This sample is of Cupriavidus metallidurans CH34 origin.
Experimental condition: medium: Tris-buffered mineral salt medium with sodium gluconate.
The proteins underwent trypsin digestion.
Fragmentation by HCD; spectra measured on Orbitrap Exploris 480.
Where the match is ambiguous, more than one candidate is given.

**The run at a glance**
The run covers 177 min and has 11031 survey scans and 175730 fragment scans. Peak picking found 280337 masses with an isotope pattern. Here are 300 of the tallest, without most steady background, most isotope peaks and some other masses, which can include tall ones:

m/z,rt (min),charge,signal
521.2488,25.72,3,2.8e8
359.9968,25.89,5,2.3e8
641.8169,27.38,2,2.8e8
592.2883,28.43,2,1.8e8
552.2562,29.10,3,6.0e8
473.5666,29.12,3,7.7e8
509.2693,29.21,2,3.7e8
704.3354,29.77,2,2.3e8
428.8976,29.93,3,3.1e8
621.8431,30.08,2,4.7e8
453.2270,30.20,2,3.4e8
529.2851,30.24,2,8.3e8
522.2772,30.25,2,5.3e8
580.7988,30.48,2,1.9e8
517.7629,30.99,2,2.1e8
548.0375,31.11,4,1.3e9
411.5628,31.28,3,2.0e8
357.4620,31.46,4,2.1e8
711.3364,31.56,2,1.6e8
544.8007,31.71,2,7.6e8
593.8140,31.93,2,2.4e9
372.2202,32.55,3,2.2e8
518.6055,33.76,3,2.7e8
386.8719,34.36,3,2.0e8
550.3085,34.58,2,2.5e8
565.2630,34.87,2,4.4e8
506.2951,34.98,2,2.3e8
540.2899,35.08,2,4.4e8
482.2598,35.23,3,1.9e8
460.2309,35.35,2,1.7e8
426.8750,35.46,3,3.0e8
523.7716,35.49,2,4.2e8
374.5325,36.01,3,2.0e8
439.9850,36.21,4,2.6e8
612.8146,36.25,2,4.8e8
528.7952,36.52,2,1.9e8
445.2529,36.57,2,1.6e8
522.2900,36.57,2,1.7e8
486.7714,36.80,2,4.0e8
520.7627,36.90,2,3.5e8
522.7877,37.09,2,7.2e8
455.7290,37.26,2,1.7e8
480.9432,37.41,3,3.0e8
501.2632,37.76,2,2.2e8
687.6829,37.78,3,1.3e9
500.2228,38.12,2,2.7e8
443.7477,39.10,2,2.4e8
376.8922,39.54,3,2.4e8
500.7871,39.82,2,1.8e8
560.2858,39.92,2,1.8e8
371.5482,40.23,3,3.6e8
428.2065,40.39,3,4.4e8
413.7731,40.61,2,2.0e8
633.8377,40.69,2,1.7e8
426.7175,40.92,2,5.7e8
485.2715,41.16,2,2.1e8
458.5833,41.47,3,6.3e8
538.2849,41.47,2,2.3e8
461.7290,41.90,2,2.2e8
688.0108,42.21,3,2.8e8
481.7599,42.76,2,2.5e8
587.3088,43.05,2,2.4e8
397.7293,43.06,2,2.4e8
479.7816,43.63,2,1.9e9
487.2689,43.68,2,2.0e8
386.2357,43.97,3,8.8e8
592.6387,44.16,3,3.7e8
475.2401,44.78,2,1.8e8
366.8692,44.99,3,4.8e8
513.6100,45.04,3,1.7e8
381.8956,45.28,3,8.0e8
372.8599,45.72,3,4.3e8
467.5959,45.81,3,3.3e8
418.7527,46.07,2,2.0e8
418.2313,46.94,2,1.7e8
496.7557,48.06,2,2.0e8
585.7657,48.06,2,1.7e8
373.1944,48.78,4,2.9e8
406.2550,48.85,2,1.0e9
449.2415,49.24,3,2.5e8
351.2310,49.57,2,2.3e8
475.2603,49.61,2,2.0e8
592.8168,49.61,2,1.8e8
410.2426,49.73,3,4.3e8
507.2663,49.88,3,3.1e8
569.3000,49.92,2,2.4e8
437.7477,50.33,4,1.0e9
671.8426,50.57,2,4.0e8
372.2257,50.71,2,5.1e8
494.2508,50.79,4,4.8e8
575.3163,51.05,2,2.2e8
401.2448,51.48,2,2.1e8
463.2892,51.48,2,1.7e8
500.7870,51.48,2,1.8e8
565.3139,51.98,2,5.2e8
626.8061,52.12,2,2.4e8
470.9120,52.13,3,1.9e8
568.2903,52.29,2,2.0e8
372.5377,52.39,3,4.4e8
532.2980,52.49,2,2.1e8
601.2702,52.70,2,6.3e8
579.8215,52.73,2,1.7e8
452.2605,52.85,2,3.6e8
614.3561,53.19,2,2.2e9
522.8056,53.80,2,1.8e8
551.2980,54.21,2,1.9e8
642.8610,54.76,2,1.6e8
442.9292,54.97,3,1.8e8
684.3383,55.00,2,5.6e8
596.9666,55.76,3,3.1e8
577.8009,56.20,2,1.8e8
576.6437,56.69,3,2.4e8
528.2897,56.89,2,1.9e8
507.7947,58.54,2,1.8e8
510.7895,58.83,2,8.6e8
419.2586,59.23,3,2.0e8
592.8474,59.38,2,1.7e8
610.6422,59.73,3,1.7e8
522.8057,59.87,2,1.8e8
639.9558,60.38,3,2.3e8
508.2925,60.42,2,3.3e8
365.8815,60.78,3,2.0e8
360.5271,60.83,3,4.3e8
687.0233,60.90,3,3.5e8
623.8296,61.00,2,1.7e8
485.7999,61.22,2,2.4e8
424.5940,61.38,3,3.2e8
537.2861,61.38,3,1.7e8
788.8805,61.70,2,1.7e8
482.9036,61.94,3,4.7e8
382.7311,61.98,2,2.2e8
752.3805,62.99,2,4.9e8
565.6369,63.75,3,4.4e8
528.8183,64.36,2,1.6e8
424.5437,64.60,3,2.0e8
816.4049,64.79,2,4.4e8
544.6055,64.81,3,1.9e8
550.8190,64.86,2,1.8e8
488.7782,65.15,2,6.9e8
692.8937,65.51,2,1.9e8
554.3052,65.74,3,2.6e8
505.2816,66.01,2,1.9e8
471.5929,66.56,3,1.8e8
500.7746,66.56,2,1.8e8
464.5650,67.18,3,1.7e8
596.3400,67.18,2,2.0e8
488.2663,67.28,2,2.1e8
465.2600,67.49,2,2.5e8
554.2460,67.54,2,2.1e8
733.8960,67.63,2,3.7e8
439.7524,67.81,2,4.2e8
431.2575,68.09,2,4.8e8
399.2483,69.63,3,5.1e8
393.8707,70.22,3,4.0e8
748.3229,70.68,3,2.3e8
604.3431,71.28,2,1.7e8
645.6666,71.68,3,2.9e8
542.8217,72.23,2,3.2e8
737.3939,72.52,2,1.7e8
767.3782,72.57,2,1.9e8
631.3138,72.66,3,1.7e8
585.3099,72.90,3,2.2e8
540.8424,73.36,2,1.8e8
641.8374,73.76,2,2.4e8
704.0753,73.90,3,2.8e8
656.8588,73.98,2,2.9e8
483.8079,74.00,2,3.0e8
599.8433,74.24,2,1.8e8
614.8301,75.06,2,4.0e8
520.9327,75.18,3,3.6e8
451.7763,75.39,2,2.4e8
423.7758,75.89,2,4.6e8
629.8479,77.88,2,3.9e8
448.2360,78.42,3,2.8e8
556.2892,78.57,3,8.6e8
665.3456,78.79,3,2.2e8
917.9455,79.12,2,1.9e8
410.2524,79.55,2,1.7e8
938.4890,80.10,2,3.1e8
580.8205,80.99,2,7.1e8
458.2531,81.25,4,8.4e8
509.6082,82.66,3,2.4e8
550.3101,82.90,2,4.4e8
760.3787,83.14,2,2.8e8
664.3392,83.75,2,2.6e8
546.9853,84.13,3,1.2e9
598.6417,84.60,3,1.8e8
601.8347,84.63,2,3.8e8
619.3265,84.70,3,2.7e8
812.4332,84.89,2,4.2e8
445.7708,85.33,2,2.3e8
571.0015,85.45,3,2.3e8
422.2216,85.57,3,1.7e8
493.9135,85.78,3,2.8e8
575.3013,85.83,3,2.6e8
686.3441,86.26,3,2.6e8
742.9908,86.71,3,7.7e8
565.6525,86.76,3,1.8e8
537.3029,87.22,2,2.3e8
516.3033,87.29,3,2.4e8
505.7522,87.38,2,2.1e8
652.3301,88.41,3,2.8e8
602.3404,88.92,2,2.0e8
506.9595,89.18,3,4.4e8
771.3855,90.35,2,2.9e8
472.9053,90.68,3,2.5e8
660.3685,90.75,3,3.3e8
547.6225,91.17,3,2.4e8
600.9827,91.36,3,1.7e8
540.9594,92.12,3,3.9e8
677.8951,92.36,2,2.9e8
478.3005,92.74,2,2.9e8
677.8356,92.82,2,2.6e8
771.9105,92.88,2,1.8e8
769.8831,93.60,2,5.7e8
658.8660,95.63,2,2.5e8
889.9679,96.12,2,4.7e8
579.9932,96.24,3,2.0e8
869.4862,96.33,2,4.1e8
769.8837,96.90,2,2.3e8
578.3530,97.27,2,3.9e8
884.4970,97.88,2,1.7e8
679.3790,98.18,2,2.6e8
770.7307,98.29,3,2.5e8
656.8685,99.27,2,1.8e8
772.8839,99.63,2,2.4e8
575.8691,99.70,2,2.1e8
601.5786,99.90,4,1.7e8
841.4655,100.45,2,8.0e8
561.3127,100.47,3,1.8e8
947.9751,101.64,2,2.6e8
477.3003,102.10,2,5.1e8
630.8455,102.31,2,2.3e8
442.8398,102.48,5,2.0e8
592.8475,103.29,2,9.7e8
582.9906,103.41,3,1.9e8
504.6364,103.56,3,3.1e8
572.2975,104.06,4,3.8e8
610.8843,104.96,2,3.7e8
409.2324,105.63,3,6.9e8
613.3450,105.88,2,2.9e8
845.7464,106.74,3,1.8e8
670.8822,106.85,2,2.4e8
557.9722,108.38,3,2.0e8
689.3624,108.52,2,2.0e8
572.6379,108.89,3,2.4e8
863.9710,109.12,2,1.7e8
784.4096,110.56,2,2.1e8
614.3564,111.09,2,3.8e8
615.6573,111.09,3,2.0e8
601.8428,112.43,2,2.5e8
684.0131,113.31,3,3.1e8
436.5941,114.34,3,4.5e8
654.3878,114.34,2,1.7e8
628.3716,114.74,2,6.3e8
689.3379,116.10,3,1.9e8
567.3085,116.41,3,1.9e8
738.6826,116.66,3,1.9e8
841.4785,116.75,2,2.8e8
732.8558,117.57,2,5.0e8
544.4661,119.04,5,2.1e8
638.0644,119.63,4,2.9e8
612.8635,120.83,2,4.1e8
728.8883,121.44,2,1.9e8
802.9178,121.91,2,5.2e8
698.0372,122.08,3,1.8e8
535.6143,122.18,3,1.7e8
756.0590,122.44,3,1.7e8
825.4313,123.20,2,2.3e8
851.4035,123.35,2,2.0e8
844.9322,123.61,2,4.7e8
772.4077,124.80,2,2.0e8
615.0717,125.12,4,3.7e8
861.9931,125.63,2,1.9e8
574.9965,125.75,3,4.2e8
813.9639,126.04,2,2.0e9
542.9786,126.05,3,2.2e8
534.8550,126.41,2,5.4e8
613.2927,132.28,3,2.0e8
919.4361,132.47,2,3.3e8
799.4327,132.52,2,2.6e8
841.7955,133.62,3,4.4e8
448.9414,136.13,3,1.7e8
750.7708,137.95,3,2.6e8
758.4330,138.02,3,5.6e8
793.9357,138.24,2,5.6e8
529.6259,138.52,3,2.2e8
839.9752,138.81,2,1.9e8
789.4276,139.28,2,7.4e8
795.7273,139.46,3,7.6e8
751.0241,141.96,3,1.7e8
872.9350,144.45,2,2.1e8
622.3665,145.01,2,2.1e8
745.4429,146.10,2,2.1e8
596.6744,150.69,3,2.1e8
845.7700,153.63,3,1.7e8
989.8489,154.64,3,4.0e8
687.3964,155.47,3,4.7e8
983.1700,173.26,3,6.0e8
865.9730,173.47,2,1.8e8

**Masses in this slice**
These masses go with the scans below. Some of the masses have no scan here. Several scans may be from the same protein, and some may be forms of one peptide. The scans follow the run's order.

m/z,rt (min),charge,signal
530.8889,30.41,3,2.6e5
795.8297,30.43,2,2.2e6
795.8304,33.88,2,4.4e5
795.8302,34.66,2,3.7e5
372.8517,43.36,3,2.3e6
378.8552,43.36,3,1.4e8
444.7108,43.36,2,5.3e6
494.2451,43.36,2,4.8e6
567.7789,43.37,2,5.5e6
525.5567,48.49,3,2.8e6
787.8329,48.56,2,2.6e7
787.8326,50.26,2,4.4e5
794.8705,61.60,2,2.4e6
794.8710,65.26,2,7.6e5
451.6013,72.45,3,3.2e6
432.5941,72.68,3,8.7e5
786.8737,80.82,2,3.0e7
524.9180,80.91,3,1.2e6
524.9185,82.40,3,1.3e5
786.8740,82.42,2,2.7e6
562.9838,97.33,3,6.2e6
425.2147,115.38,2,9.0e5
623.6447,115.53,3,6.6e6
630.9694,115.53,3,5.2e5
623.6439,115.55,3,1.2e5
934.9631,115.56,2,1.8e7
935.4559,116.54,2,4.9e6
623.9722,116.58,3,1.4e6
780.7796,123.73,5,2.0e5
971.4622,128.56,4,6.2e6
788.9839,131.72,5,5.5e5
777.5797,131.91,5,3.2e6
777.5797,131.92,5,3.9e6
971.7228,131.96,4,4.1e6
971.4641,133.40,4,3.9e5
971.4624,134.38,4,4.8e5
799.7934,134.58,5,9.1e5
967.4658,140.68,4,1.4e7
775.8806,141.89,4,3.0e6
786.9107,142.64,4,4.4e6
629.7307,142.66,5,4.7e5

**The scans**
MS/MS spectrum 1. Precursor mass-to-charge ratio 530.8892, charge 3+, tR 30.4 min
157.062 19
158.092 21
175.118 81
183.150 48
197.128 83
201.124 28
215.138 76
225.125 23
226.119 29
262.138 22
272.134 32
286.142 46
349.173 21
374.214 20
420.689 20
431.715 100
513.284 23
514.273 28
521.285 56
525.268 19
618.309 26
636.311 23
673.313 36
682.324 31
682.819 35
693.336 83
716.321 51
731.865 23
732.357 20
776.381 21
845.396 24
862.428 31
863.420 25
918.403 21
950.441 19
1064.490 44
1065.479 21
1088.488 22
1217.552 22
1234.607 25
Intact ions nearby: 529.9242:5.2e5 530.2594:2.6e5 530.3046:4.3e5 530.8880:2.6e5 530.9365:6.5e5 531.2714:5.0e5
Suggested sequence: EISSC[Carbamidomethyl]SSM[Oxidation]GDFQAR, probability 90%
Labelled peaks:
693.336 y6
175.118 y1
215.138 a2
521.285 y4
618.309 y5-H2O
636.311 y5
225.125 b2-H2O
158.092 y1-NH3
420.689 y7²⁺
374.214 y3
950.441 y9-CH4SO

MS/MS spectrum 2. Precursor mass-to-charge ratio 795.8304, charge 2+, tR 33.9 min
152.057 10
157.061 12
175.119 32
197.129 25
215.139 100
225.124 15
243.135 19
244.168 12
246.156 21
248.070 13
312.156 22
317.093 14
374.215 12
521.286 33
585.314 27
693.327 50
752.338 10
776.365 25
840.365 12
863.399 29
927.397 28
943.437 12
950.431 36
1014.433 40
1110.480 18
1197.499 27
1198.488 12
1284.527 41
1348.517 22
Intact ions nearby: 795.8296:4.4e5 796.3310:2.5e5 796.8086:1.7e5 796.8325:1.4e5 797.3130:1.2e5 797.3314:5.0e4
Same neutral mass as scan 1, at another charge, but 3 min later. Recurring here: that scan's y1, y3, y4 and y6.
Suggested sequence: EISSC[Carbamidomethyl]SSM[Oxidation]GDFQAR, probability 99%
Labelled peaks:
215.139 a2
693.327 y6
1284.527 y12-CH4SO
1014.433 y9
950.431 y9-CH4SO
521.286 y4
175.119 y1
863.399 y8-CH4SO
927.397 y8
1197.499 y11-CH4SO
776.365 y7-CH4SO
1348.517 y12
312.156 b3-H2O
246.156 y2
243.135 b2
225.124 b2-H2O
248.070 internal SC[Carbamidomethyl]
374.215 y3
840.365 y7

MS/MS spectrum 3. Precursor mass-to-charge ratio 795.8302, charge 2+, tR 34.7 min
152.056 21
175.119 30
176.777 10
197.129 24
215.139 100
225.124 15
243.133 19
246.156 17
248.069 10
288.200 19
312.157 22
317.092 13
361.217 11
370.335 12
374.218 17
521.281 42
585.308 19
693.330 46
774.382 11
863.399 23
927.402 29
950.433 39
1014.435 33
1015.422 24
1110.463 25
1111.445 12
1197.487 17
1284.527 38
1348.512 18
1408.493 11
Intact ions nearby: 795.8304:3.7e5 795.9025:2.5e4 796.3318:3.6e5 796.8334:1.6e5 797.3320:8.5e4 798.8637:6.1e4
Same neutral mass as scan 1, at another charge, but 4 min later. The peaks in common include scan 1's y1, y3, y4 and y6.
Suggested sequence: EISSC[Carbamidomethyl]SSM[Oxidation]GDFQAR, probability 99%
Labelled peaks:
215.139 a2
693.330 y6
521.281 y4
950.433 y9-CH4SO
1284.527 y12-CH4SO
1014.435 y9
175.119 y1
927.402 y8
1110.463 y10-CH4SO
863.399 y8-CH4SO
312.157 b3-H2O
243.133 b2
1348.512 y12
1197.487 y11-CH4SO
246.156 y2
374.218 y3
225.124 b2-H2O
248.069 internal SC[Carbamidomethyl]

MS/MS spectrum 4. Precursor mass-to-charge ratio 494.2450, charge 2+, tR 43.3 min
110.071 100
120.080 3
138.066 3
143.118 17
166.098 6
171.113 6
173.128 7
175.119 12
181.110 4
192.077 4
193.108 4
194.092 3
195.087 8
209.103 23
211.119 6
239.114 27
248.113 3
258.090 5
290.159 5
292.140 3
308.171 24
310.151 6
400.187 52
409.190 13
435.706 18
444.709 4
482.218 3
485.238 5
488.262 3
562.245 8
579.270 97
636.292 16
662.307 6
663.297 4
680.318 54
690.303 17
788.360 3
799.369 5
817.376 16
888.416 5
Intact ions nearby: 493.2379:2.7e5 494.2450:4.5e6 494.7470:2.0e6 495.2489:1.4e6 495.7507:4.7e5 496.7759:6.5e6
Suggested sequence: VAHTPC[Carbamidomethyl]FR, probability 99%
Labelled peaks:
110.071 immonium H
579.270 y4
680.318 y5
400.187 y6-H2O²⁺
239.114 internal HT
308.171 b3
209.103 internal AH
435.706 y7-H2O²⁺
143.118 a2
817.376 y6
409.190 y6²⁺
175.119 y1
562.245 y4-NH3
211.119 internal HT-CO
310.151 internal AHT
171.113 b2
662.307 y5-H2O
485.238 precursor-H2O²⁺
258.090 internal PC[Carbamidomethyl]
888.416 y7
799.369 y6-H2O
290.159 b3-H2O
444.709 y7²⁺
663.297 y5-NH3
181.110 internal AH-CO
488.262 b5-H2O
482.218 y3
292.140 internal AHT-H2O
120.080 immonium F

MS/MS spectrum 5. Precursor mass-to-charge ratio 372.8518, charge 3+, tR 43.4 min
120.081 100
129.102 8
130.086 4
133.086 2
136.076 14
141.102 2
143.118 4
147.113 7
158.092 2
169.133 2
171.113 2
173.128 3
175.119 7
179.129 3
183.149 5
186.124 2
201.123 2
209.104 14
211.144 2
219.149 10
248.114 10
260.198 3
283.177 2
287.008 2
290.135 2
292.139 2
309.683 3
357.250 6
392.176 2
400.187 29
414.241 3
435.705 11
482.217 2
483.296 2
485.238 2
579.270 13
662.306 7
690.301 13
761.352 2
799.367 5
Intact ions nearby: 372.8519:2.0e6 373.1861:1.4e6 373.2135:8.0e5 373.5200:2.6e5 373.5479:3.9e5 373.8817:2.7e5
Against scan 4, the neutral mass is about 129.06 Da heavier. The two peak together, so the shorter may have broken off the longer in the ion source. Shared peaks include that scan's y1, y3 and y4.
Suggested sequence: FVAHT[Dehydrated]PC[Carbamidomethyl]FR, probability 90%
Labelled peaks:
120.081 immonium F
400.187 y6²⁺
209.104 internal AH
579.270 y4
435.705 y7²⁺
219.149 a2
175.119 y1
662.306 y5
799.367 y6
143.118 internal VA-CO
482.217 y3
292.139 internal AHT[Dehydrated]
158.092 y1-NH3
290.135 y4²⁺
485.238 y8²⁺
171.113 internal VA

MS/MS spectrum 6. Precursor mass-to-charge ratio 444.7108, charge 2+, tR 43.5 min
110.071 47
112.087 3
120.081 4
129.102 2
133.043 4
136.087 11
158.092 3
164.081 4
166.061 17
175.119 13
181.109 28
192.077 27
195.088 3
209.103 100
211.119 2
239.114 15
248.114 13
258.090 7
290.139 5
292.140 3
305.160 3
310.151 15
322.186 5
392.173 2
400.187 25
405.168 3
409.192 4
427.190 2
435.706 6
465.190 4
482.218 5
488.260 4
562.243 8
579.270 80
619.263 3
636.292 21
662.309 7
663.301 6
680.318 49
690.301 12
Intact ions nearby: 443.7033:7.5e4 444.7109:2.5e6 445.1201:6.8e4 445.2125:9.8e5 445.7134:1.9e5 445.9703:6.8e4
Against scan 4, the neutral mass is about 99.07 Da lighter. The two peak together, so the shorter may have broken off the longer in the ion source. The peaks in common include that scan's y1, y3, y4, y5 and y6²⁺. Moved by the same mass: that scan's b3 to 209.103 (b2 here).
Suggested sequence: AHTPC[Carbamidomethyl]FR, probability 99%
Labelled peaks:
209.103 b2
579.270 y4
680.318 y5
110.071 immonium H
181.109 a2
400.187 y6-H2O²⁺
310.151 b3
239.114 internal HT
175.119 y1
562.243 y4-NH3
258.090 internal PC[Carbamidomethyl]
662.309 y5-H2O
435.706 precursor-H2O²⁺
290.139 y4²⁺
322.186 y2
482.218 y3
465.190 y3-NH3
120.081 immonium F
409.192 y6²⁺
133.043 immonium C(cam)
158.092 y1-NH3
305.160 y2-NH3
292.140 b3-H2O
112.087 immonium R-NH3
211.119 internal HT-CO

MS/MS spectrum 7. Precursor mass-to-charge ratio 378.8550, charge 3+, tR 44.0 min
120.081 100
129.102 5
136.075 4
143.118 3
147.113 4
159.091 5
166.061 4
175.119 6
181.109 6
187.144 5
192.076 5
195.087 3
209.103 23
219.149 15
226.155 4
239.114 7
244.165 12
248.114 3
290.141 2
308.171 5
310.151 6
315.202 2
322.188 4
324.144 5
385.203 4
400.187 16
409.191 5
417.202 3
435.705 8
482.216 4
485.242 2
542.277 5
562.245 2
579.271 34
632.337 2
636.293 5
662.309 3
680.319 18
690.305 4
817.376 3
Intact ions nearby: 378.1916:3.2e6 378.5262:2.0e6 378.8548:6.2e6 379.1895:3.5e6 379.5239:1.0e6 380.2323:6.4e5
Compared with scan 5, the neutral mass is about 18.01 Da heavier. Shared peaks include scan 5's y1, y3, y4 and y4²⁺. Shifted by that mass, divided by the ion's charge: that scan's y5 to 680.319, y6 to 817.376, y6²⁺ to 409.191.
Suggested sequence: FVAHTPC[Carbamidomethyl]FR, probability 99%
Labelled peaks:
120.081 immonium F
579.271 y4
209.103 internal AH
680.319 y5
400.187 y6-H2O²⁺
219.149 a2
435.705 y7-H2O²⁺
239.114 internal HT
175.119 y1
310.151 internal AHT
181.109 internal AH-CO
409.191 y6²⁺
308.171 internal VAH
482.216 y3
322.188 y2
662.309 y5-H2O
817.376 y6
562.245 y4-NH3
290.141 y4²⁺
485.242 y8-H2O²⁺

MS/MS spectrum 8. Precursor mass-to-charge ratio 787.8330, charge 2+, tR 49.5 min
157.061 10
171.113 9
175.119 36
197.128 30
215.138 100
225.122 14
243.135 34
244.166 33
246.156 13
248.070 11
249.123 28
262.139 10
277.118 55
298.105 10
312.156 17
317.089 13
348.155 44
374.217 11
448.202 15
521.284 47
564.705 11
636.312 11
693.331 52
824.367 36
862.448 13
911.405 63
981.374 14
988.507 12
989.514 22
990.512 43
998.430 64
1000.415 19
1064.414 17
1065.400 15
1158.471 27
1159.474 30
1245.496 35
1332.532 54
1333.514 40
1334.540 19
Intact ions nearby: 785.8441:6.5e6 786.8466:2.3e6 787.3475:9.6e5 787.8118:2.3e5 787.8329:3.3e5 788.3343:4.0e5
Against scan 1, the neutral mass is about 15.99 Da lighter. The peaks in common include scan 1's y1, y3, y4, y5 and y6.
Suggested sequence: EISSC[Carbamidomethyl]SSMGDFQAR, probability 99%
Labelled peaks:
215.138 a2
998.430 y9
911.405 y8
1332.532 y12
693.331 y6
521.284 y4
175.119 y1
824.367 y7
1245.496 y11
243.135 b2
1159.474 y10+i
1158.471 y10
312.156 b3-H2O
225.122 b2-H2O
246.156 y2
374.217 y3
636.312 y5
248.070 internal SC[Carbamidomethyl]

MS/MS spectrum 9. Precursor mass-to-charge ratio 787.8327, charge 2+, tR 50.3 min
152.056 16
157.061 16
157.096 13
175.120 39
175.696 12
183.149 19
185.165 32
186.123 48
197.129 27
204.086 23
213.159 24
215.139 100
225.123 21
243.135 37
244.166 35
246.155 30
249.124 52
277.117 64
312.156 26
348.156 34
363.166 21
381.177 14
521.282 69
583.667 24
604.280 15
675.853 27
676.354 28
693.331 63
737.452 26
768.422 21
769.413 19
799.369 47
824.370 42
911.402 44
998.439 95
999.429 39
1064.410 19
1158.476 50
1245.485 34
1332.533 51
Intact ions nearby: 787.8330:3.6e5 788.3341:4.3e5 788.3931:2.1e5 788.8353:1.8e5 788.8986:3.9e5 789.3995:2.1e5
The same precursor as scan 8. Recurring here: that scan's y4, y6, y7, y8, y9, y10, y11 and y12.
Suggested sequence: EISSC[Carbamidomethyl]SSMGDFQAR, probability 99%
Labelled peaks:
215.139 a2
998.439 y9
521.282 y4
693.331 y6
1332.533 y12
1158.476 y10
911.402 y8
824.370 y7
175.120 y1
243.135 b2
1245.485 y11
246.155 y2
312.156 b3-H2O
225.123 b2-H2O

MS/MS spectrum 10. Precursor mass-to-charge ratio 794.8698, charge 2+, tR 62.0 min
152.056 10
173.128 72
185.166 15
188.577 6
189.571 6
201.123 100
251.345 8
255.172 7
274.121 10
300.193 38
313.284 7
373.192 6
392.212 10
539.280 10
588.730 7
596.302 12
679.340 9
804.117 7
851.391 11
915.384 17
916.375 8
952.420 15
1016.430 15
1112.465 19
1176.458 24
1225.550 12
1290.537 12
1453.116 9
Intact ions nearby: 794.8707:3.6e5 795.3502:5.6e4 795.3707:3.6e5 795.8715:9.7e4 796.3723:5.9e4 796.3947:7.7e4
Suggested sequence: TVVLC[Carbamidomethyl]TGDM[Oxidation]GFGSTK, probability 99%
Labelled peaks:
201.123 b2
173.128 a2
300.193 b3
1176.458 y11
1112.465 y11-CH4SO
915.384 y9
1016.430 y10
1225.550 y12-CH4SO
596.302 y6
851.391 y9-CH4SO
274.121 internal LC[Carbamidomethyl]
539.280 y5
392.212 y4
679.340 y7-CH4SO
588.730 y11²⁺

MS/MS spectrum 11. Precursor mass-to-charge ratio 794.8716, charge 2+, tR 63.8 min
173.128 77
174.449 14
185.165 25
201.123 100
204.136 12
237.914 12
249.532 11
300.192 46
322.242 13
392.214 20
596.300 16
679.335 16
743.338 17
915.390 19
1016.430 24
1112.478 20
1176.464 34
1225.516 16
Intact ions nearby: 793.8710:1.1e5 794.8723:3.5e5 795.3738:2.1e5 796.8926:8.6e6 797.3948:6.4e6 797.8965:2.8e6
Same precursor as scan 10, but 2 min later. The peaks in common include scan 10's b2, b3, y4, y6, y9, y10 and y11.
Suggested sequence: TVVLC[Carbamidomethyl]TGDM[Oxidation]GFGSTK, probability 99%
Labelled peaks:
201.123 b2
173.128 a2
300.192 b3
1176.464 y11
1016.430 y10
392.214 y4
915.390 y9
743.338 y7
596.300 y6

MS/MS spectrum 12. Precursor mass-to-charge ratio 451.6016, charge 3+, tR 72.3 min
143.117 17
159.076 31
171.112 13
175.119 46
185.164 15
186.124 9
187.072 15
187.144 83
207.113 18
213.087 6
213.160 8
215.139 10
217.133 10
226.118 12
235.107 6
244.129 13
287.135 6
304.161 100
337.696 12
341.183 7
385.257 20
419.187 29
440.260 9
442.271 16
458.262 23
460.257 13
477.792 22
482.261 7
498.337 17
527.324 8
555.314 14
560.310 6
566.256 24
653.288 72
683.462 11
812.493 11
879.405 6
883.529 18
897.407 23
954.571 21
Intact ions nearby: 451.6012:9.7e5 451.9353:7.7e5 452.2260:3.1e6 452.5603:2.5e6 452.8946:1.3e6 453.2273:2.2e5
Suggested sequence: DAIVAAEK[Carbamidomethyl]LPLR, probability 90%
Labelled peaks:
175.119 y1
159.076 a2
477.792 y8²⁺
954.571 y8
385.257 y3
883.529 y7
498.337 y4
442.271 y7²⁺
187.072 b2
683.462 y5
812.493 y6
527.324 y9²⁺

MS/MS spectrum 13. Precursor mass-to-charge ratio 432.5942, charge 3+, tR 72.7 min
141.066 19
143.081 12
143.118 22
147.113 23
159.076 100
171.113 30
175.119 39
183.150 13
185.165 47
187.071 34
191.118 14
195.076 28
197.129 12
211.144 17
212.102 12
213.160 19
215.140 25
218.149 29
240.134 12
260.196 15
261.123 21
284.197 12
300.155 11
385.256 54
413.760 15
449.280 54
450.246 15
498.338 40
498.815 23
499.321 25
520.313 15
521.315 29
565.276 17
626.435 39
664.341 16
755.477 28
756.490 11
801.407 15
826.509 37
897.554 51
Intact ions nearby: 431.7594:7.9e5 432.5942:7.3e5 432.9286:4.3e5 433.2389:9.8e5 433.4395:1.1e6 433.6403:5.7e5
Relative to scan 12, this peptide measures about 57.02 Da lighter. The peaks in common include scan 12's b2, y1, y3 and y4. Moved by the same mass, divided by the ion's charge: that scan's y5 to 626.435, y6 to 755.477, y7 to 826.509, y7²⁺ to 413.760, y8 to 897.554.
Suggested sequence: DAIVAAEKLPLR, probability 99%
Labelled peaks:
159.076 a2
449.280 y8²⁺
385.256 y3
897.554 y8
185.165 internal IV-CO
498.338 y4
626.435 y5
175.119 y1
826.509 y7
187.071 b2
171.113 internal VA
755.477 y6
499.321 y9²⁺+i
498.815 y9²⁺
143.118 internal VA-CO
213.160 internal IV
211.144 internal LP
413.760 y7²⁺
183.150 internal LP-CO
143.081 internal AA
284.197 internal AIV
300.155 b3

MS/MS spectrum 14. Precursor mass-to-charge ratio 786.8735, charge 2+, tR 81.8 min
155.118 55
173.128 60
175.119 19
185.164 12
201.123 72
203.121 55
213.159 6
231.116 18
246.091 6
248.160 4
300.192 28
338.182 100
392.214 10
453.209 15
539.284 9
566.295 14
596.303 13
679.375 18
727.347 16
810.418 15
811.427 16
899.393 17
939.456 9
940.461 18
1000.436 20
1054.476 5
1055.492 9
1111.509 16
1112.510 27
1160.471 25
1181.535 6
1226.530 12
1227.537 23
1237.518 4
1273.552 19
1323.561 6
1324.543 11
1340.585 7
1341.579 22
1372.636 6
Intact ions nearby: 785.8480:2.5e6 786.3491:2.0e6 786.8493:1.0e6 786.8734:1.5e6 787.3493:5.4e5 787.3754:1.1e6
Relative to scan 10, the neutral mass is about 15.99 Da lighter. Recurring here: scan 10's b2, b3, y4, y5 and y6. Moved by the same mass: that scan's y9 to 899.393, y10 to 1000.436, y11 to 1160.471.
Suggested sequence: TVVLC[Carbamidomethyl]TGDMGFGSTK, probability 99%
Labelled peaks:
201.123 b2
173.128 a2
300.192 b3
1160.471 y11
1000.436 y10
1273.552 y12
899.393 y9
727.347 y7
596.303 y6
392.214 y4
539.284 y5
1372.636 y13
1181.535 b11
248.160 y2

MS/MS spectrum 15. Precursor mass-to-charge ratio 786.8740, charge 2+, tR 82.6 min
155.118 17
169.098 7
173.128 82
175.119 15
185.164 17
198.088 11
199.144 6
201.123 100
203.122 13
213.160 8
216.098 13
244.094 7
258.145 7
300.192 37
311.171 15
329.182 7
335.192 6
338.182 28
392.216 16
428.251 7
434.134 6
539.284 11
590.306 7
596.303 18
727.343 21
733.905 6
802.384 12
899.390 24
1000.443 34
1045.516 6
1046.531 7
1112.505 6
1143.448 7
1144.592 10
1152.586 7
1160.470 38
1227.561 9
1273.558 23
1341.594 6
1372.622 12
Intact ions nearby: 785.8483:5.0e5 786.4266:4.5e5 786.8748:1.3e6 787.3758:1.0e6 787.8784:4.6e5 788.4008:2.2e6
The same precursor as scan 14. Recurring here: scan 14's y5, y6, y7, y9, y10, y11, y12 and y13.
Suggested sequence: TVVLC[Carbamidomethyl]TGDMGFGSTK, probability 99%
Labelled peaks:
201.123 b2
173.128 a2
1160.470 y11
300.192 b3
1000.443 y10
899.390 y9
1273.558 y12
727.343 y7
596.303 y6
185.164 internal VL-CO
392.216 y4
1372.622 y13
539.284 y5
213.160 internal VL
1143.448 y11-NH3
199.144 internal VV
434.134 internal C[Carbamidomethyl]TGD
335.192 y3

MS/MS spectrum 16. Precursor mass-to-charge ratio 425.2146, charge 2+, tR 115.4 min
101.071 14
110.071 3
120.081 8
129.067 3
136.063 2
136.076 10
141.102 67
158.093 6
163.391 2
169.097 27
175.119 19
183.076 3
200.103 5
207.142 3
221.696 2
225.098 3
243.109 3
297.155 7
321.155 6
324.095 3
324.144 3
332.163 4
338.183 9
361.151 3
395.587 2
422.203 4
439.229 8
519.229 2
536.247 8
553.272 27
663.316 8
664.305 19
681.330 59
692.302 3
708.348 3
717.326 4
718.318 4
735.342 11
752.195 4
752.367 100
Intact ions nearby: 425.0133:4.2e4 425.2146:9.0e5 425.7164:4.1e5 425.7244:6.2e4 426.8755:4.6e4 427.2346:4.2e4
Suggested sequence: PAQNTYR, probability 99%
Labelled peaks:
752.367 y6
141.102 a2
681.330 y5
169.097 b2
553.272 y4
175.119 y1
664.305 y5-NH3
101.071 immonium Q
735.342 y6-NH3
136.076 immonium Y
338.183 y2
439.229 y3
663.316 y5-H2O
536.247 y4-NH3
297.155 b3
158.093 y1-NH3
321.155 y2-NH3
200.103 internal AQ
422.203 y3-NH3
332.163 y5-H2O²⁺
243.109 internal QN

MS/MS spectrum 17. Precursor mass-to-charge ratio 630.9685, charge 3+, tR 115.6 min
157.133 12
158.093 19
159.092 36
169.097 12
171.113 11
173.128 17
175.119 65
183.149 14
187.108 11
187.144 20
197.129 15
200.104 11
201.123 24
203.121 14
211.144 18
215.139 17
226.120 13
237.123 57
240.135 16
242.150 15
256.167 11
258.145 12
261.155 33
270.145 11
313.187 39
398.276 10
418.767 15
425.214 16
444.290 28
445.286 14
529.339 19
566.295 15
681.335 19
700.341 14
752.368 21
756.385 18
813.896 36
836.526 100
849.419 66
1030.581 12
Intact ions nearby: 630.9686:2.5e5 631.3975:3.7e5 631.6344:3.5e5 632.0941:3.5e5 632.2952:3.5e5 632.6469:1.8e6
Suggested sequence: TYDIEVWIPAQNTYR plus a sodium ion in place of a proton (+21.982 Da), site not determined, probability 40%
Labelled peaks:
849.419 y7
175.119 y1
237.123 a2
813.896 y13²⁺
159.092 immonium W
752.368 y6
681.335 y5
158.093 y1-NH3
756.385 y12²⁺
425.214 y7²⁺

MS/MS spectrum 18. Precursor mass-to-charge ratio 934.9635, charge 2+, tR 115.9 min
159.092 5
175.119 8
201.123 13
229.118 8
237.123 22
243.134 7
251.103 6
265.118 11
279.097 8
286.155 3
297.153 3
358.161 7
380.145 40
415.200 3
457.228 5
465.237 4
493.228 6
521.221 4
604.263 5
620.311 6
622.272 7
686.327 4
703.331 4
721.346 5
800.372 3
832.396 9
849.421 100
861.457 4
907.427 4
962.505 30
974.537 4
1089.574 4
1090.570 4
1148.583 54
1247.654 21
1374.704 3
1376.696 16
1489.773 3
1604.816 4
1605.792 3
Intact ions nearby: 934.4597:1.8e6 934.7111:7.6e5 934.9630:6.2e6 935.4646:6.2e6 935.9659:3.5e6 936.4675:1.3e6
Suggested sequence: TYDIEVWIPAQNTYR, probability 99%
Labelled peaks:
849.421 y7
1148.583 y9
380.145 b3
962.505 y8
237.123 a2
1247.654 y10
1376.696 y11
201.123 internal DI-CO
265.118 b2
832.396 y7-NH3
175.119 y1
229.118 internal DI
279.097 internal YD
243.134 internal IE
622.272 b5
358.161 internal DIE
493.228 b4
251.103 internal YD-CO
159.092 immonium W
604.263 b5-H2O
721.346 b6
457.228 internal DIEV
465.237 a4
703.331 b6-H2O
521.221 internal YDIE
907.427 b7
1604.816 y13
286.155 internal VW
1489.773 y12
297.153 internal PAQ
415.200 internal EVW

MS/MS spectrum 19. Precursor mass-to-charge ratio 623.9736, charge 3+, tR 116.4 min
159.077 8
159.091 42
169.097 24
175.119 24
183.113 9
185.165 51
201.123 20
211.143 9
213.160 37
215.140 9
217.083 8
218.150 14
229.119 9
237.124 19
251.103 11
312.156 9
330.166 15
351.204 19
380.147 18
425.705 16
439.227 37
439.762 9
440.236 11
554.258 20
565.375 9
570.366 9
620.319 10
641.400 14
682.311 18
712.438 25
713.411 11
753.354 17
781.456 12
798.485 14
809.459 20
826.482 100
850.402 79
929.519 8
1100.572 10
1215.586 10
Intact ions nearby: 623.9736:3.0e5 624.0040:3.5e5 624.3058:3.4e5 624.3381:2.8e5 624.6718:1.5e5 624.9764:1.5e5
Against scan 18, the neutral mass is about 0.99 Da heavier. Recurring here: that scan's b3 and y1. Moved by the same mass: that scan's y7 to 850.402.
Suggested sequence: TYDIEVWIPAQN[Deamidated]TYR, probability 98%
Labelled peaks:
850.402 y7
159.091 immonium W
439.227 y3
175.119 y1
554.258 y4
237.124 a2
682.311 y5
380.147 b3
753.354 y6
425.705 y7²⁺

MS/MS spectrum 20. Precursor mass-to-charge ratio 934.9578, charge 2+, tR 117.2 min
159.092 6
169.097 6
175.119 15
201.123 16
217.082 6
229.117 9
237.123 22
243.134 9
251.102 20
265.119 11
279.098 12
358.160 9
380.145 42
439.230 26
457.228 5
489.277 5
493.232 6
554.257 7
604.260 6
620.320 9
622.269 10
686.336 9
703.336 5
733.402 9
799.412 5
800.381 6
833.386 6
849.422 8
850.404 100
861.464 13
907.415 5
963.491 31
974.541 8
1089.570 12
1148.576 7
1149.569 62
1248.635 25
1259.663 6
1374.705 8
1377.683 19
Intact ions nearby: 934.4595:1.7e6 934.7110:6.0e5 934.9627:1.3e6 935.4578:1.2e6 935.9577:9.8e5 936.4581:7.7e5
Same precursor as scan 18. Shared peaks include scan 18's b2, b3, b4, b5, b7, y1, y7 and y9.
Suggested sequence: TYDIEVWIPAQNTYR, probability 90%
Labelled peaks:
380.145 b3
439.230 y3
237.123 a2
175.119 y1
265.119 b2
622.269 b5
358.160 internal DIE
849.422 y7
1148.576 y9
604.260 b5-H2O
159.092 immonium W
493.232 b4
907.415 b7
457.228 internal DIEV
703.336 b6-H2O

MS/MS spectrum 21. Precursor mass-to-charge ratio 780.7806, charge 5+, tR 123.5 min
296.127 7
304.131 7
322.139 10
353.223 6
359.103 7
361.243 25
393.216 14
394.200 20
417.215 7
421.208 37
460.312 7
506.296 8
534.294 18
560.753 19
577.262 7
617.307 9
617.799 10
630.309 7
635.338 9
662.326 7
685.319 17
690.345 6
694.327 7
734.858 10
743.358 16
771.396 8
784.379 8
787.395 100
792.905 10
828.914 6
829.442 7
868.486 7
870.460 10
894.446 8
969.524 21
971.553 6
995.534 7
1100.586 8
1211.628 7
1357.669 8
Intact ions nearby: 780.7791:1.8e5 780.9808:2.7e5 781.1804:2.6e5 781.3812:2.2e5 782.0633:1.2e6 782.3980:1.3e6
Suggested sequence: QHQFDKVEM[Oxidation]VQVVPSEQSMDALEQMTGHAETILK, probability 90%
Labelled peaks:
969.524 y9
685.319 b11-NH3²⁺
743.358 b12²⁺
734.858 b12-NH3²⁺
792.905 b13²⁺
784.379 b6
1357.669 y12
771.396 y14²⁺
894.446 y16²⁺
1100.586 y10
1211.628 y11-NH3
868.486 y8
828.914 y15²⁺

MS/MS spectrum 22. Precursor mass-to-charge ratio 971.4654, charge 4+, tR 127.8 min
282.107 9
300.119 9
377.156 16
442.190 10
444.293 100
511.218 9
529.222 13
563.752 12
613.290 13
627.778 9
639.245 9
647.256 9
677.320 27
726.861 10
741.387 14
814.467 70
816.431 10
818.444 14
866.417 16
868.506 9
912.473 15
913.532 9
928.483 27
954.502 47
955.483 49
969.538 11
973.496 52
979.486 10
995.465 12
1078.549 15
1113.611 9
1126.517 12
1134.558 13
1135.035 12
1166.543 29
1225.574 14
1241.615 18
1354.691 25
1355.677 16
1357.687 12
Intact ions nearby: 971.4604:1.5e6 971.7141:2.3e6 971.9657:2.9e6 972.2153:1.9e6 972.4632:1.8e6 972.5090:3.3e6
Suggested sequence: [Gln->pyro-Glu]-QHQFDKVEMVQVVPSEQSM[Oxidation]DALEQMTGHAETILK, probability 75%; else [Gln->pyro-Glu]-QHQFDKVEMVQVVPSEQSMDALEQM[Oxidation]TGHAETILK, probability 15%
Localization is not certain.
Labelled peaks (top candidate):
1166.543 y21²⁺
677.320 b11²⁺
866.417 b7
377.156 b3
1225.574 b10
613.290 b10²⁺
1126.517 b9
1357.687 y12
995.465 b8
563.752 b9²⁺
969.538 y9
726.861 b12²⁺
639.245 b5

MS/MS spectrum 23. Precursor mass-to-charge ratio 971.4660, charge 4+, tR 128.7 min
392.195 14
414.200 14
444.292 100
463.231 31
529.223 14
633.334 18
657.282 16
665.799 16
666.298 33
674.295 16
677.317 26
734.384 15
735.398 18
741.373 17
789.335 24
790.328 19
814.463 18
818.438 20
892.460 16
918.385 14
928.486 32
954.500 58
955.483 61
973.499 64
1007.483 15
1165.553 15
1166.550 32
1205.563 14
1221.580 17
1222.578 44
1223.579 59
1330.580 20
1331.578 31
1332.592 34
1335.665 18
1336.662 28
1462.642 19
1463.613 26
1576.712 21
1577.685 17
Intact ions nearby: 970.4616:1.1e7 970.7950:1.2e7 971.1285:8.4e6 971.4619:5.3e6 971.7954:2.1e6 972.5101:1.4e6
Suggested sequence: [Gln->pyro-Glu]-QHQFDKVEMVQVVPSEQSMDALEQM[Oxidation]TGHAETILK, probability 40%; else [Gln->pyro-Glu]-QHQFDKVEMVQVVPSEQSM[Oxidation]DALEQMTGHAETILK, probability 15%
Localization is not certain.
Labelled peaks (top candidate):
1166.550 y21²⁺
677.317 b11²⁺
Another precursor seems to contribute: AREWMDQQGLDMLLGGTNSATGLAMNK, charge 3, m/z 970.13; its peaks: y3 392.195, y4 463.231, y6 633.334, y7 734.384, b6 789.335, y9 892.460, b11 1330.580

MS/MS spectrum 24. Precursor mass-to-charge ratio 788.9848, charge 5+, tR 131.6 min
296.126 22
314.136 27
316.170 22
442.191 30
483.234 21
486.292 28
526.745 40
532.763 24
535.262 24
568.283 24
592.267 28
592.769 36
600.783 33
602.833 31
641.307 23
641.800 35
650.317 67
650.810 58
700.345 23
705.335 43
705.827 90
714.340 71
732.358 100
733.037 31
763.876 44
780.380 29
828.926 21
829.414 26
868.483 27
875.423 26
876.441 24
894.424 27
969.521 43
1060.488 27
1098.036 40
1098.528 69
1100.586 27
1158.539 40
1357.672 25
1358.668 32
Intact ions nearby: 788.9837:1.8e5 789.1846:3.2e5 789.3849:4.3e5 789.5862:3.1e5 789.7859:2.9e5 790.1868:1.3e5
Suggested sequence: QHQFDK[Carbamidomethyl]VEMVQVVPSEQSMDALEQMTGHAETILK, probability 25%; else QH[Carbamidomethyl]QFDKVEMVQVVPSEQSMDALEQMTGHAETILK, probability 10%
Localization is not certain.
Labelled peaks (top candidate):
705.827 b11-NH3²⁺
714.340 b11²⁺
650.317 b10²⁺
763.876 b12²⁺
969.521 y9
705.335 b11-H2O²⁺
1158.539 y21²⁺
526.745 b8-NH3²⁺
592.769 b9-NH3²⁺+i
641.800 b10-NH3²⁺
600.783 b9²⁺
1358.668 y12+i
442.191 internal PSEQ
592.267 b9-NH3²⁺
314.136 internal PSE
894.424 y16²⁺
868.483 y8
1100.586 y10
1357.672 y12
535.262 b8²⁺
641.307 b10-H2O²⁺
296.126 internal PSE-H2O
828.926 y15²⁺

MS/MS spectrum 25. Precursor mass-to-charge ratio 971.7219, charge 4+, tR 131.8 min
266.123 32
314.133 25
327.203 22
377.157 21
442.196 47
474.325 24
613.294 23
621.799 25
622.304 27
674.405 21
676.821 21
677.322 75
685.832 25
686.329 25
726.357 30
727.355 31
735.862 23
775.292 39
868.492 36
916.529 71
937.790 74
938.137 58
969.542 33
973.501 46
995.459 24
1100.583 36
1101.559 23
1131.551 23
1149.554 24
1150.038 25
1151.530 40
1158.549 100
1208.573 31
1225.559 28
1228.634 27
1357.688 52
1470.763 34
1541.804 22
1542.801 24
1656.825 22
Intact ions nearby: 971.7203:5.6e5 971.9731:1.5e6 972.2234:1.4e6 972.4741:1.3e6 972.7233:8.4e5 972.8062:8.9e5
Relative to scan 21, this peptide measures about 16.01 Da lighter. The peaks in common include scan 21's y8, y9, y10 and y12.
Suggested sequence: QHQFDKVEMVQVVPSEQSMDALEQMTGHAETILK, probability 90%
Labelled peaks:
1158.549 y21²⁺
677.322 b11-NH3²⁺
1357.688 y12
442.196 internal PSEQ
1100.583 y10
868.492 y8
1470.763 y13
969.542 y9
266.123 b2
726.357 b12-H2O²⁺
1225.559 b10-NH3
1228.634 y11
622.304 b10²⁺+i
1150.038 y21-NH3²⁺
621.799 b10²⁺
314.133 internal PSE
686.329 b11²⁺+i
685.832 b11²⁺
1542.801 y14+i
995.459 b8-NH3
1149.554 y21-H2O²⁺
474.325 y4
613.294 b10-NH3²⁺
1656.825 y15
327.203 internal VQV
1541.804 y14
674.405 y6
377.157 b3-NH3
676.821 b11-H2O²⁺

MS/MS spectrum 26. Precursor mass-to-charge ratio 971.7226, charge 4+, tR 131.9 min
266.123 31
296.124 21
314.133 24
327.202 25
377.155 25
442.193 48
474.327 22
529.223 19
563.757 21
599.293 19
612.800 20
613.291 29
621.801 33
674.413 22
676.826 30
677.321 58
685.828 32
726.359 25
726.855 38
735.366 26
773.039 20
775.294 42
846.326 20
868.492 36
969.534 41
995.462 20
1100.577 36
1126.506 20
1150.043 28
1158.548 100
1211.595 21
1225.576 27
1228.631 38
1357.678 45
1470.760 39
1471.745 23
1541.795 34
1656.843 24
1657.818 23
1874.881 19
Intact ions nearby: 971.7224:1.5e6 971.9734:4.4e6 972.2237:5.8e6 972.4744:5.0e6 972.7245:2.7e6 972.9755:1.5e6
Same precursor as scan 25 and at about the same time. Shared peaks include scan 25's y9, y10, y11, y12, y13, y14, y15 and y21²⁺.
Suggested sequence: QHQFDKVEMVQVVPSEQSMDALEQMTGHAETILK, probability 90%
Labelled peaks:
1158.548 y21²⁺
677.321 b11-NH3²⁺
442.193 internal PSEQ
1357.678 y12
969.534 y9
1470.760 y13
1228.631 y11
726.855 b12-NH3²⁺
1100.577 y10
868.492 y8
1541.795 y14
621.801 b10²⁺
685.828 b11²⁺
266.123 b2
676.826 b11-H2O²⁺
613.291 b10-NH3²⁺
1150.043 y21-NH3²⁺
1225.576 b10-NH3
735.366 b12²⁺
377.155 b3-NH3
327.202 internal VQV
726.359 b12-H2O²⁺
1656.843 y15
314.133 internal PSE
674.413 y6
474.327 y4
1211.595 y11-NH3
296.124 internal PSE-H2O
563.757 b9-NH3²⁺
995.462 b8-NH3
1126.506 b9-NH3
612.800 b10-H2O²⁺
1874.881 y17
529.223 internal PSEQS

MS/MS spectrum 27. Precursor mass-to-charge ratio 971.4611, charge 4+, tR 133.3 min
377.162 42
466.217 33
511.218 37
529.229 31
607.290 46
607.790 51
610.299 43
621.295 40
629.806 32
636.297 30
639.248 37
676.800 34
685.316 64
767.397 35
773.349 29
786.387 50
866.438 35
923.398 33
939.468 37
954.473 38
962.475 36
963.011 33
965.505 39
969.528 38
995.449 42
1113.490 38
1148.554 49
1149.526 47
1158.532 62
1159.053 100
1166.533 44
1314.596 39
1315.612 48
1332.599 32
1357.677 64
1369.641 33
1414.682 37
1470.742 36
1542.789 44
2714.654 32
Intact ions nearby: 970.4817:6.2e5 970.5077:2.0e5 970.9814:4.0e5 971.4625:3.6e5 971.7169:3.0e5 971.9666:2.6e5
Compared with scan 25, this peptide measures about 1.04 Da lighter. The peaks in common include that scan's y9, y12, y13 and y21²⁺. Shifted by that mass, divided by the ion's charge: that scan's b11²⁺ to 685.316.
Suggested sequence: [Gln->pyro-Glu]-QHQFDKVEM[Oxidation]VQVVPSEQSMDALEQMTGHAETILK, probability 75%; else [Gln->pyro-Glu]-QHQFDKVEMVQVVPSEQSM[Oxidation]DALEQMTGHAETILK, probability 10%
Localization is not certain.
Labelled peaks (top candidate):
1357.677 y12
685.316 b11²⁺
1158.532 y21²⁺
1149.526 y21-H2O²⁺
377.162 b3
995.449 b8
621.295 b10²⁺
969.528 y9
639.248 b5
1470.742 y13
676.800 b11-NH3²⁺
1369.641 b11

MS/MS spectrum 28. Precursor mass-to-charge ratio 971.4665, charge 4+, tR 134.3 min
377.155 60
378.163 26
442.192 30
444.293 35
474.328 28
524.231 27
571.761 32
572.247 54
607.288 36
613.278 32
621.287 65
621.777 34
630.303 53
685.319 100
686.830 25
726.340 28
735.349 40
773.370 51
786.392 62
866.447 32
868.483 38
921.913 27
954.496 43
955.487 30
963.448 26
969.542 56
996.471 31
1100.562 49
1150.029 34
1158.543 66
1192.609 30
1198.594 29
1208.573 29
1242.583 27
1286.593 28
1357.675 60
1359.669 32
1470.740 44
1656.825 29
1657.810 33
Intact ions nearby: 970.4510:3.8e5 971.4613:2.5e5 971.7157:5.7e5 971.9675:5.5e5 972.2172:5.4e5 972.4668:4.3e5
Relative to scan 21, this peptide measures about 17.03 Da lighter. The peaks in common include that scan's y8, y9, y10 and y12.
Suggested sequence: [Gln->pyro-Glu]-QHQFDKVEM[Oxidation]VQVVPSEQSMDALEQMTGHAETILK, probability 90%
Labelled peaks:
685.319 b11²⁺
1158.543 y21²⁺
621.287 b10²⁺
377.155 b3
1357.675 y12
969.542 y9
1100.562 y10
1470.740 y13
868.483 y8
1150.029 y21-NH3²⁺
571.761 b9²⁺
996.471 b17-NH3²⁺
442.192 internal PSEQ
1208.573 b32³⁺
1656.825 y15
726.340 b12-NH3²⁺
474.328 y4
524.231 b4
963.448 y26³⁺

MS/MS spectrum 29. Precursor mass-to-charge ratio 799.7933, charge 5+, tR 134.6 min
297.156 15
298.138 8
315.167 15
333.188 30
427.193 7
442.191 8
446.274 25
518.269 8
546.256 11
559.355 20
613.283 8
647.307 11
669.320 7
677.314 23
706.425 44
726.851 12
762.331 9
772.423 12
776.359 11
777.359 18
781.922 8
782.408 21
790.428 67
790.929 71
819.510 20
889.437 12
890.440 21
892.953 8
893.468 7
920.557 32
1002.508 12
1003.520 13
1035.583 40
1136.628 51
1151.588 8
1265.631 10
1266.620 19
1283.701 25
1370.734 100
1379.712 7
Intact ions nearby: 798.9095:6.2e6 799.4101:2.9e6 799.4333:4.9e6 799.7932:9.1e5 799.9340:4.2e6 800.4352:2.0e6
Suggested sequence: [Gln->pyro-Glu]-QHQFDKVEMVQVVPSEQSMDALEQMTGHAETILKK, probability 60%
Labelled peaks:
790.929 y14-H2O²⁺
677.314 b11²⁺
726.851 b12²⁺
613.283 b10²⁺
892.953 y16²⁺

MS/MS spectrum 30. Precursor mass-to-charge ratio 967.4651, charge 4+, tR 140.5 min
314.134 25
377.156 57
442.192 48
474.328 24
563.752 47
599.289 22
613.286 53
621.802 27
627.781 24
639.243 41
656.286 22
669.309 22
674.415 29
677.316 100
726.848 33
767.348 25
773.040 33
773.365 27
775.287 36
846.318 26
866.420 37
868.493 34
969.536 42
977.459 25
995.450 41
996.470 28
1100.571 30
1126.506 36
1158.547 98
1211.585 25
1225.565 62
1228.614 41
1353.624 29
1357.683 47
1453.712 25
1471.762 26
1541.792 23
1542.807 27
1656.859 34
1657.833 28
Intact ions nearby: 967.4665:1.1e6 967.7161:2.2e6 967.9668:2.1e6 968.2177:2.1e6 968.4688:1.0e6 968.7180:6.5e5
Against scan 28, this peptide measures about 16.01 Da lighter. Shared peaks include scan 28's b3, y4, y8, y9, y10, y12 and y21²⁺. Shifted by that mass, divided by the ion's charge: that scan's b9²⁺ to 563.752, b10²⁺ to 613.286, b11²⁺ to 677.316.
Suggested sequence: [Gln->pyro-Glu]-QHQFDKVEMVQVVPSEQSMDALEQMTGHAETILK, probability 99%
Labelled peaks:
677.316 b11²⁺
1158.547 y21²⁺
1225.565 b10
377.156 b3
613.286 b10²⁺
442.192 internal PSEQ
563.752 b9²⁺
1357.683 y12
969.536 y9
995.450 b8
639.243 b5
866.420 b7
1126.506 b9
868.493 y8
726.848 b12²⁺
1100.571 y10
1353.624 b11
674.415 y6
1542.807 y14+i
314.134 internal PSE
767.348 b6
977.459 b8-H2O
474.328 y4
1541.792 y14

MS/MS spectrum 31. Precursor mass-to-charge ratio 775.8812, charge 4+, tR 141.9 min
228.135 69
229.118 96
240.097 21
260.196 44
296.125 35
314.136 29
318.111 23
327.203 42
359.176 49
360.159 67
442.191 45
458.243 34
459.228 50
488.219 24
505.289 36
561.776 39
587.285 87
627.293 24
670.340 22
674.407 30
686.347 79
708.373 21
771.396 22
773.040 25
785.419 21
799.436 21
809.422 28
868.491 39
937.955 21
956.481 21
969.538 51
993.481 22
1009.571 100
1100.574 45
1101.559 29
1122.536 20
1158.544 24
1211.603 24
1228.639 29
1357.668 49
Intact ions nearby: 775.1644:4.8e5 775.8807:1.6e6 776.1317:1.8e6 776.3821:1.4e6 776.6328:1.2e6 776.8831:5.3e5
Against scan 25, the neutral mass is about 783.36 Da lighter. Recurring here: that scan's y6, y8, y9, y10, y11, y12 and y21²⁺.
Suggested sequence: VEMVQVVPSEQSMDALEQMTGHAETILK, probability 99%
Labelled peaks:
229.118 b2
587.285 b5
686.347 b6
228.135 internal VQ
360.159 b3
969.538 y9
459.228 b4
359.176 internal MVQ
1357.668 y12
1100.574 y10
442.191 internal PSEQ
260.196 y2
327.203 internal VQV
868.491 y8
296.125 internal PSE-H2O
458.243 internal MVQV
674.407 y6
314.136 internal PSE
1228.639 y11
1211.603 y11-NH3
1158.544 y21²⁺
488.219 internal EMVQ
318.111 internal MDA
670.340 y12-H2O²⁺
993.481 y18-NH3²⁺
771.396 y14²⁺
937.955 y17²⁺
785.419 b7

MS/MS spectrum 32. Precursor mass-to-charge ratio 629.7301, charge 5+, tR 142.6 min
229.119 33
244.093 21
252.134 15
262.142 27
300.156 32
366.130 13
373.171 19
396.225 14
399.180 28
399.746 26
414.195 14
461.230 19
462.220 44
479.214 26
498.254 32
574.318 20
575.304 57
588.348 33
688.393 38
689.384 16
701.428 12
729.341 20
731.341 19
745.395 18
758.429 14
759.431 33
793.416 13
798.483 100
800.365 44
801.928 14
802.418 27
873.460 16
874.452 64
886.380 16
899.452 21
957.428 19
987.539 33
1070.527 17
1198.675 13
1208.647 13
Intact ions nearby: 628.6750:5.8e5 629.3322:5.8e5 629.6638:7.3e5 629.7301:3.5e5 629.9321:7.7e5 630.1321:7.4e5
Suggested sequence: KVGGEDGQDAIENFYLIPTAEVPLTNVVR, probability 90%
Labelled peaks:
798.483 y7
588.348 y5
300.156 internal DAI
498.254 internal PTAEV
479.214 b10²⁺
399.746 y7²⁺
244.093 internal GGE
957.428 b10
1070.527 b11
886.380 b9
1198.675 y11
701.428 y6
Another precursor seems to contribute: VADQISDAVLDAILAQDK, charge 3, m/z 629.00; its peaks: y2 262.142, b4 414.195, y5 574.318, b7 729.341, b9 899.452

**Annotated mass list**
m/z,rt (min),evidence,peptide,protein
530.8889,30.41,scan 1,EISSC[Carbamidomethyl]SSM[Oxidation]GDFQAR,serS
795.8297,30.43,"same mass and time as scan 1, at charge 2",EISSC[Carbamidomethyl]SSM[Oxidation]GDFQAR,serS
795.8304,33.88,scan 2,EISSC[Carbamidomethyl]SSM[Oxidation]GDFQAR,serS
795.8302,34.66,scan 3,EISSC[Carbamidomethyl]SSM[Oxidation]GDFQAR,serS
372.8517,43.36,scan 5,FVAHT[Dehydrated]PC[Carbamidomethyl]FR,serS
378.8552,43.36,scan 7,FVAHTPC[Carbamidomethyl]FR,serS
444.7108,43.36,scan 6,AHTPC[Carbamidomethyl]FR,serS
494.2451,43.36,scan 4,VAHTPC[Carbamidomethyl]FR,serS
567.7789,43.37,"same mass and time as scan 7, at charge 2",FVAHTPC[Carbamidomethyl]FR,serS
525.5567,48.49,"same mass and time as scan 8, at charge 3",EISSC[Carbamidomethyl]SSMGDFQAR,serS
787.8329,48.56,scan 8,EISSC[Carbamidomethyl]SSMGDFQAR,serS
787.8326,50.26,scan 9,EISSC[Carbamidomethyl]SSMGDFQAR,serS
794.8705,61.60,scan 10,TVVLC[Carbamidomethyl]TGDM[Oxidation]GFGSTK,serS
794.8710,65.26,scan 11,TVVLC[Carbamidomethyl]TGDM[Oxidation]GFGSTK,serS
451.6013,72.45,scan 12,DAIVAAEK[Carbamidomethyl]LPLR,serS
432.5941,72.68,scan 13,DAIVAAEKLPLR,serS
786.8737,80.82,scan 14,TVVLC[Carbamidomethyl]TGDMGFGSTK,serS
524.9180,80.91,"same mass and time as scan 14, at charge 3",TVVLC[Carbamidomethyl]TGDMGFGSTK,serS
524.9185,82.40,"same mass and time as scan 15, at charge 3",TVVLC[Carbamidomethyl]TGDMGFGSTK,serS
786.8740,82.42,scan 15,TVVLC[Carbamidomethyl]TGDMGFGSTK,serS
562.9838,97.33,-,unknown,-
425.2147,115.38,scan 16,PAQNTYR,serS
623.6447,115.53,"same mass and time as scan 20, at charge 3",TYDIEVWIPAQNTYR,serS
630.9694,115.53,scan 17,"TYDIEVWIPAQNTYR and a sodium ion in place of a proton (+21.982 Da), position not fixed by the fragments (only a guess)","serS, if the peptide is right"
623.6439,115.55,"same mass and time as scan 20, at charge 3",TYDIEVWIPAQNTYR,serS
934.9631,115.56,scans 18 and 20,TYDIEVWIPAQNTYR,serS
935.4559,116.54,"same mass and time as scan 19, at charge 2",TYDIEVWIPAQN[Deamidated]TYR,serS
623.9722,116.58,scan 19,TYDIEVWIPAQN[Deamidated]TYR,serS
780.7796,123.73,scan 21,QHQFDKVEM[Oxidation]VQVVPSEQSMDALEQMTGHAETILK,serS
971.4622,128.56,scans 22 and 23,[Gln->pyro-Glu]-QHQFDKVEMVQVVPSEQSM[Oxidation]DALEQMTGHAETILK (site uncertain),serS
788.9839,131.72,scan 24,QHQFDK[Carbamidomethyl]VEMVQVVPSEQSMDALEQMTGHAETILK (only a guess),"serS, if the peptide is right"
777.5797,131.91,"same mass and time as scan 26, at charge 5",QHQFDKVEMVQVVPSEQSMDALEQMTGHAETILK,serS
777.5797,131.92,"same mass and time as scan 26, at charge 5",QHQFDKVEMVQVVPSEQSMDALEQMTGHAETILK,serS
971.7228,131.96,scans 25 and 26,QHQFDKVEMVQVVPSEQSMDALEQMTGHAETILK,serS
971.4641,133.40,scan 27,[Gln->pyro-Glu]-QHQFDKVEM[Oxidation]VQVVPSEQSMDALEQMTGHAETILK (site uncertain),serS
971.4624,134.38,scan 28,[Gln->pyro-Glu]-QHQFDKVEM[Oxidation]VQVVPSEQSMDALEQMTGHAETILK,serS
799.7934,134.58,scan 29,[Gln->pyro-Glu]-QHQFDKVEMVQVVPSEQSMDALEQMTGHAETILKK (uncertain),"serS, if the peptide is right"
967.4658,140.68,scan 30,[Gln->pyro-Glu]-QHQFDKVEMVQVVPSEQSMDALEQMTGHAETILK,serS
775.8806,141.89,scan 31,VEMVQVVPSEQSMDALEQMTGHAETILK,serS
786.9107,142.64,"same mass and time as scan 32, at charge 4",KVGGEDGQDAIENFYLIPTAEVPLTNVVR,serS
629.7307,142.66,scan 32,KVGGEDGQDAIENFYLIPTAEVPLTNVVR,serS

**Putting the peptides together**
- Scans 1, 2, 3, 4, 5, 6, 7, 8, 9, 10, 11, 12, 13, 14, 15, 16, 18, 19, 20, 21, 22, 25, 26, 27, 28, 30, 31 and 32: 11 peptides of Serine--tRNA ligase (serS, Q1LQJ5). These scans cover residues 222-271, 287-320 and 328-371 of its 435 residues. Scans 17, 23, 24 and 29 may belong here too.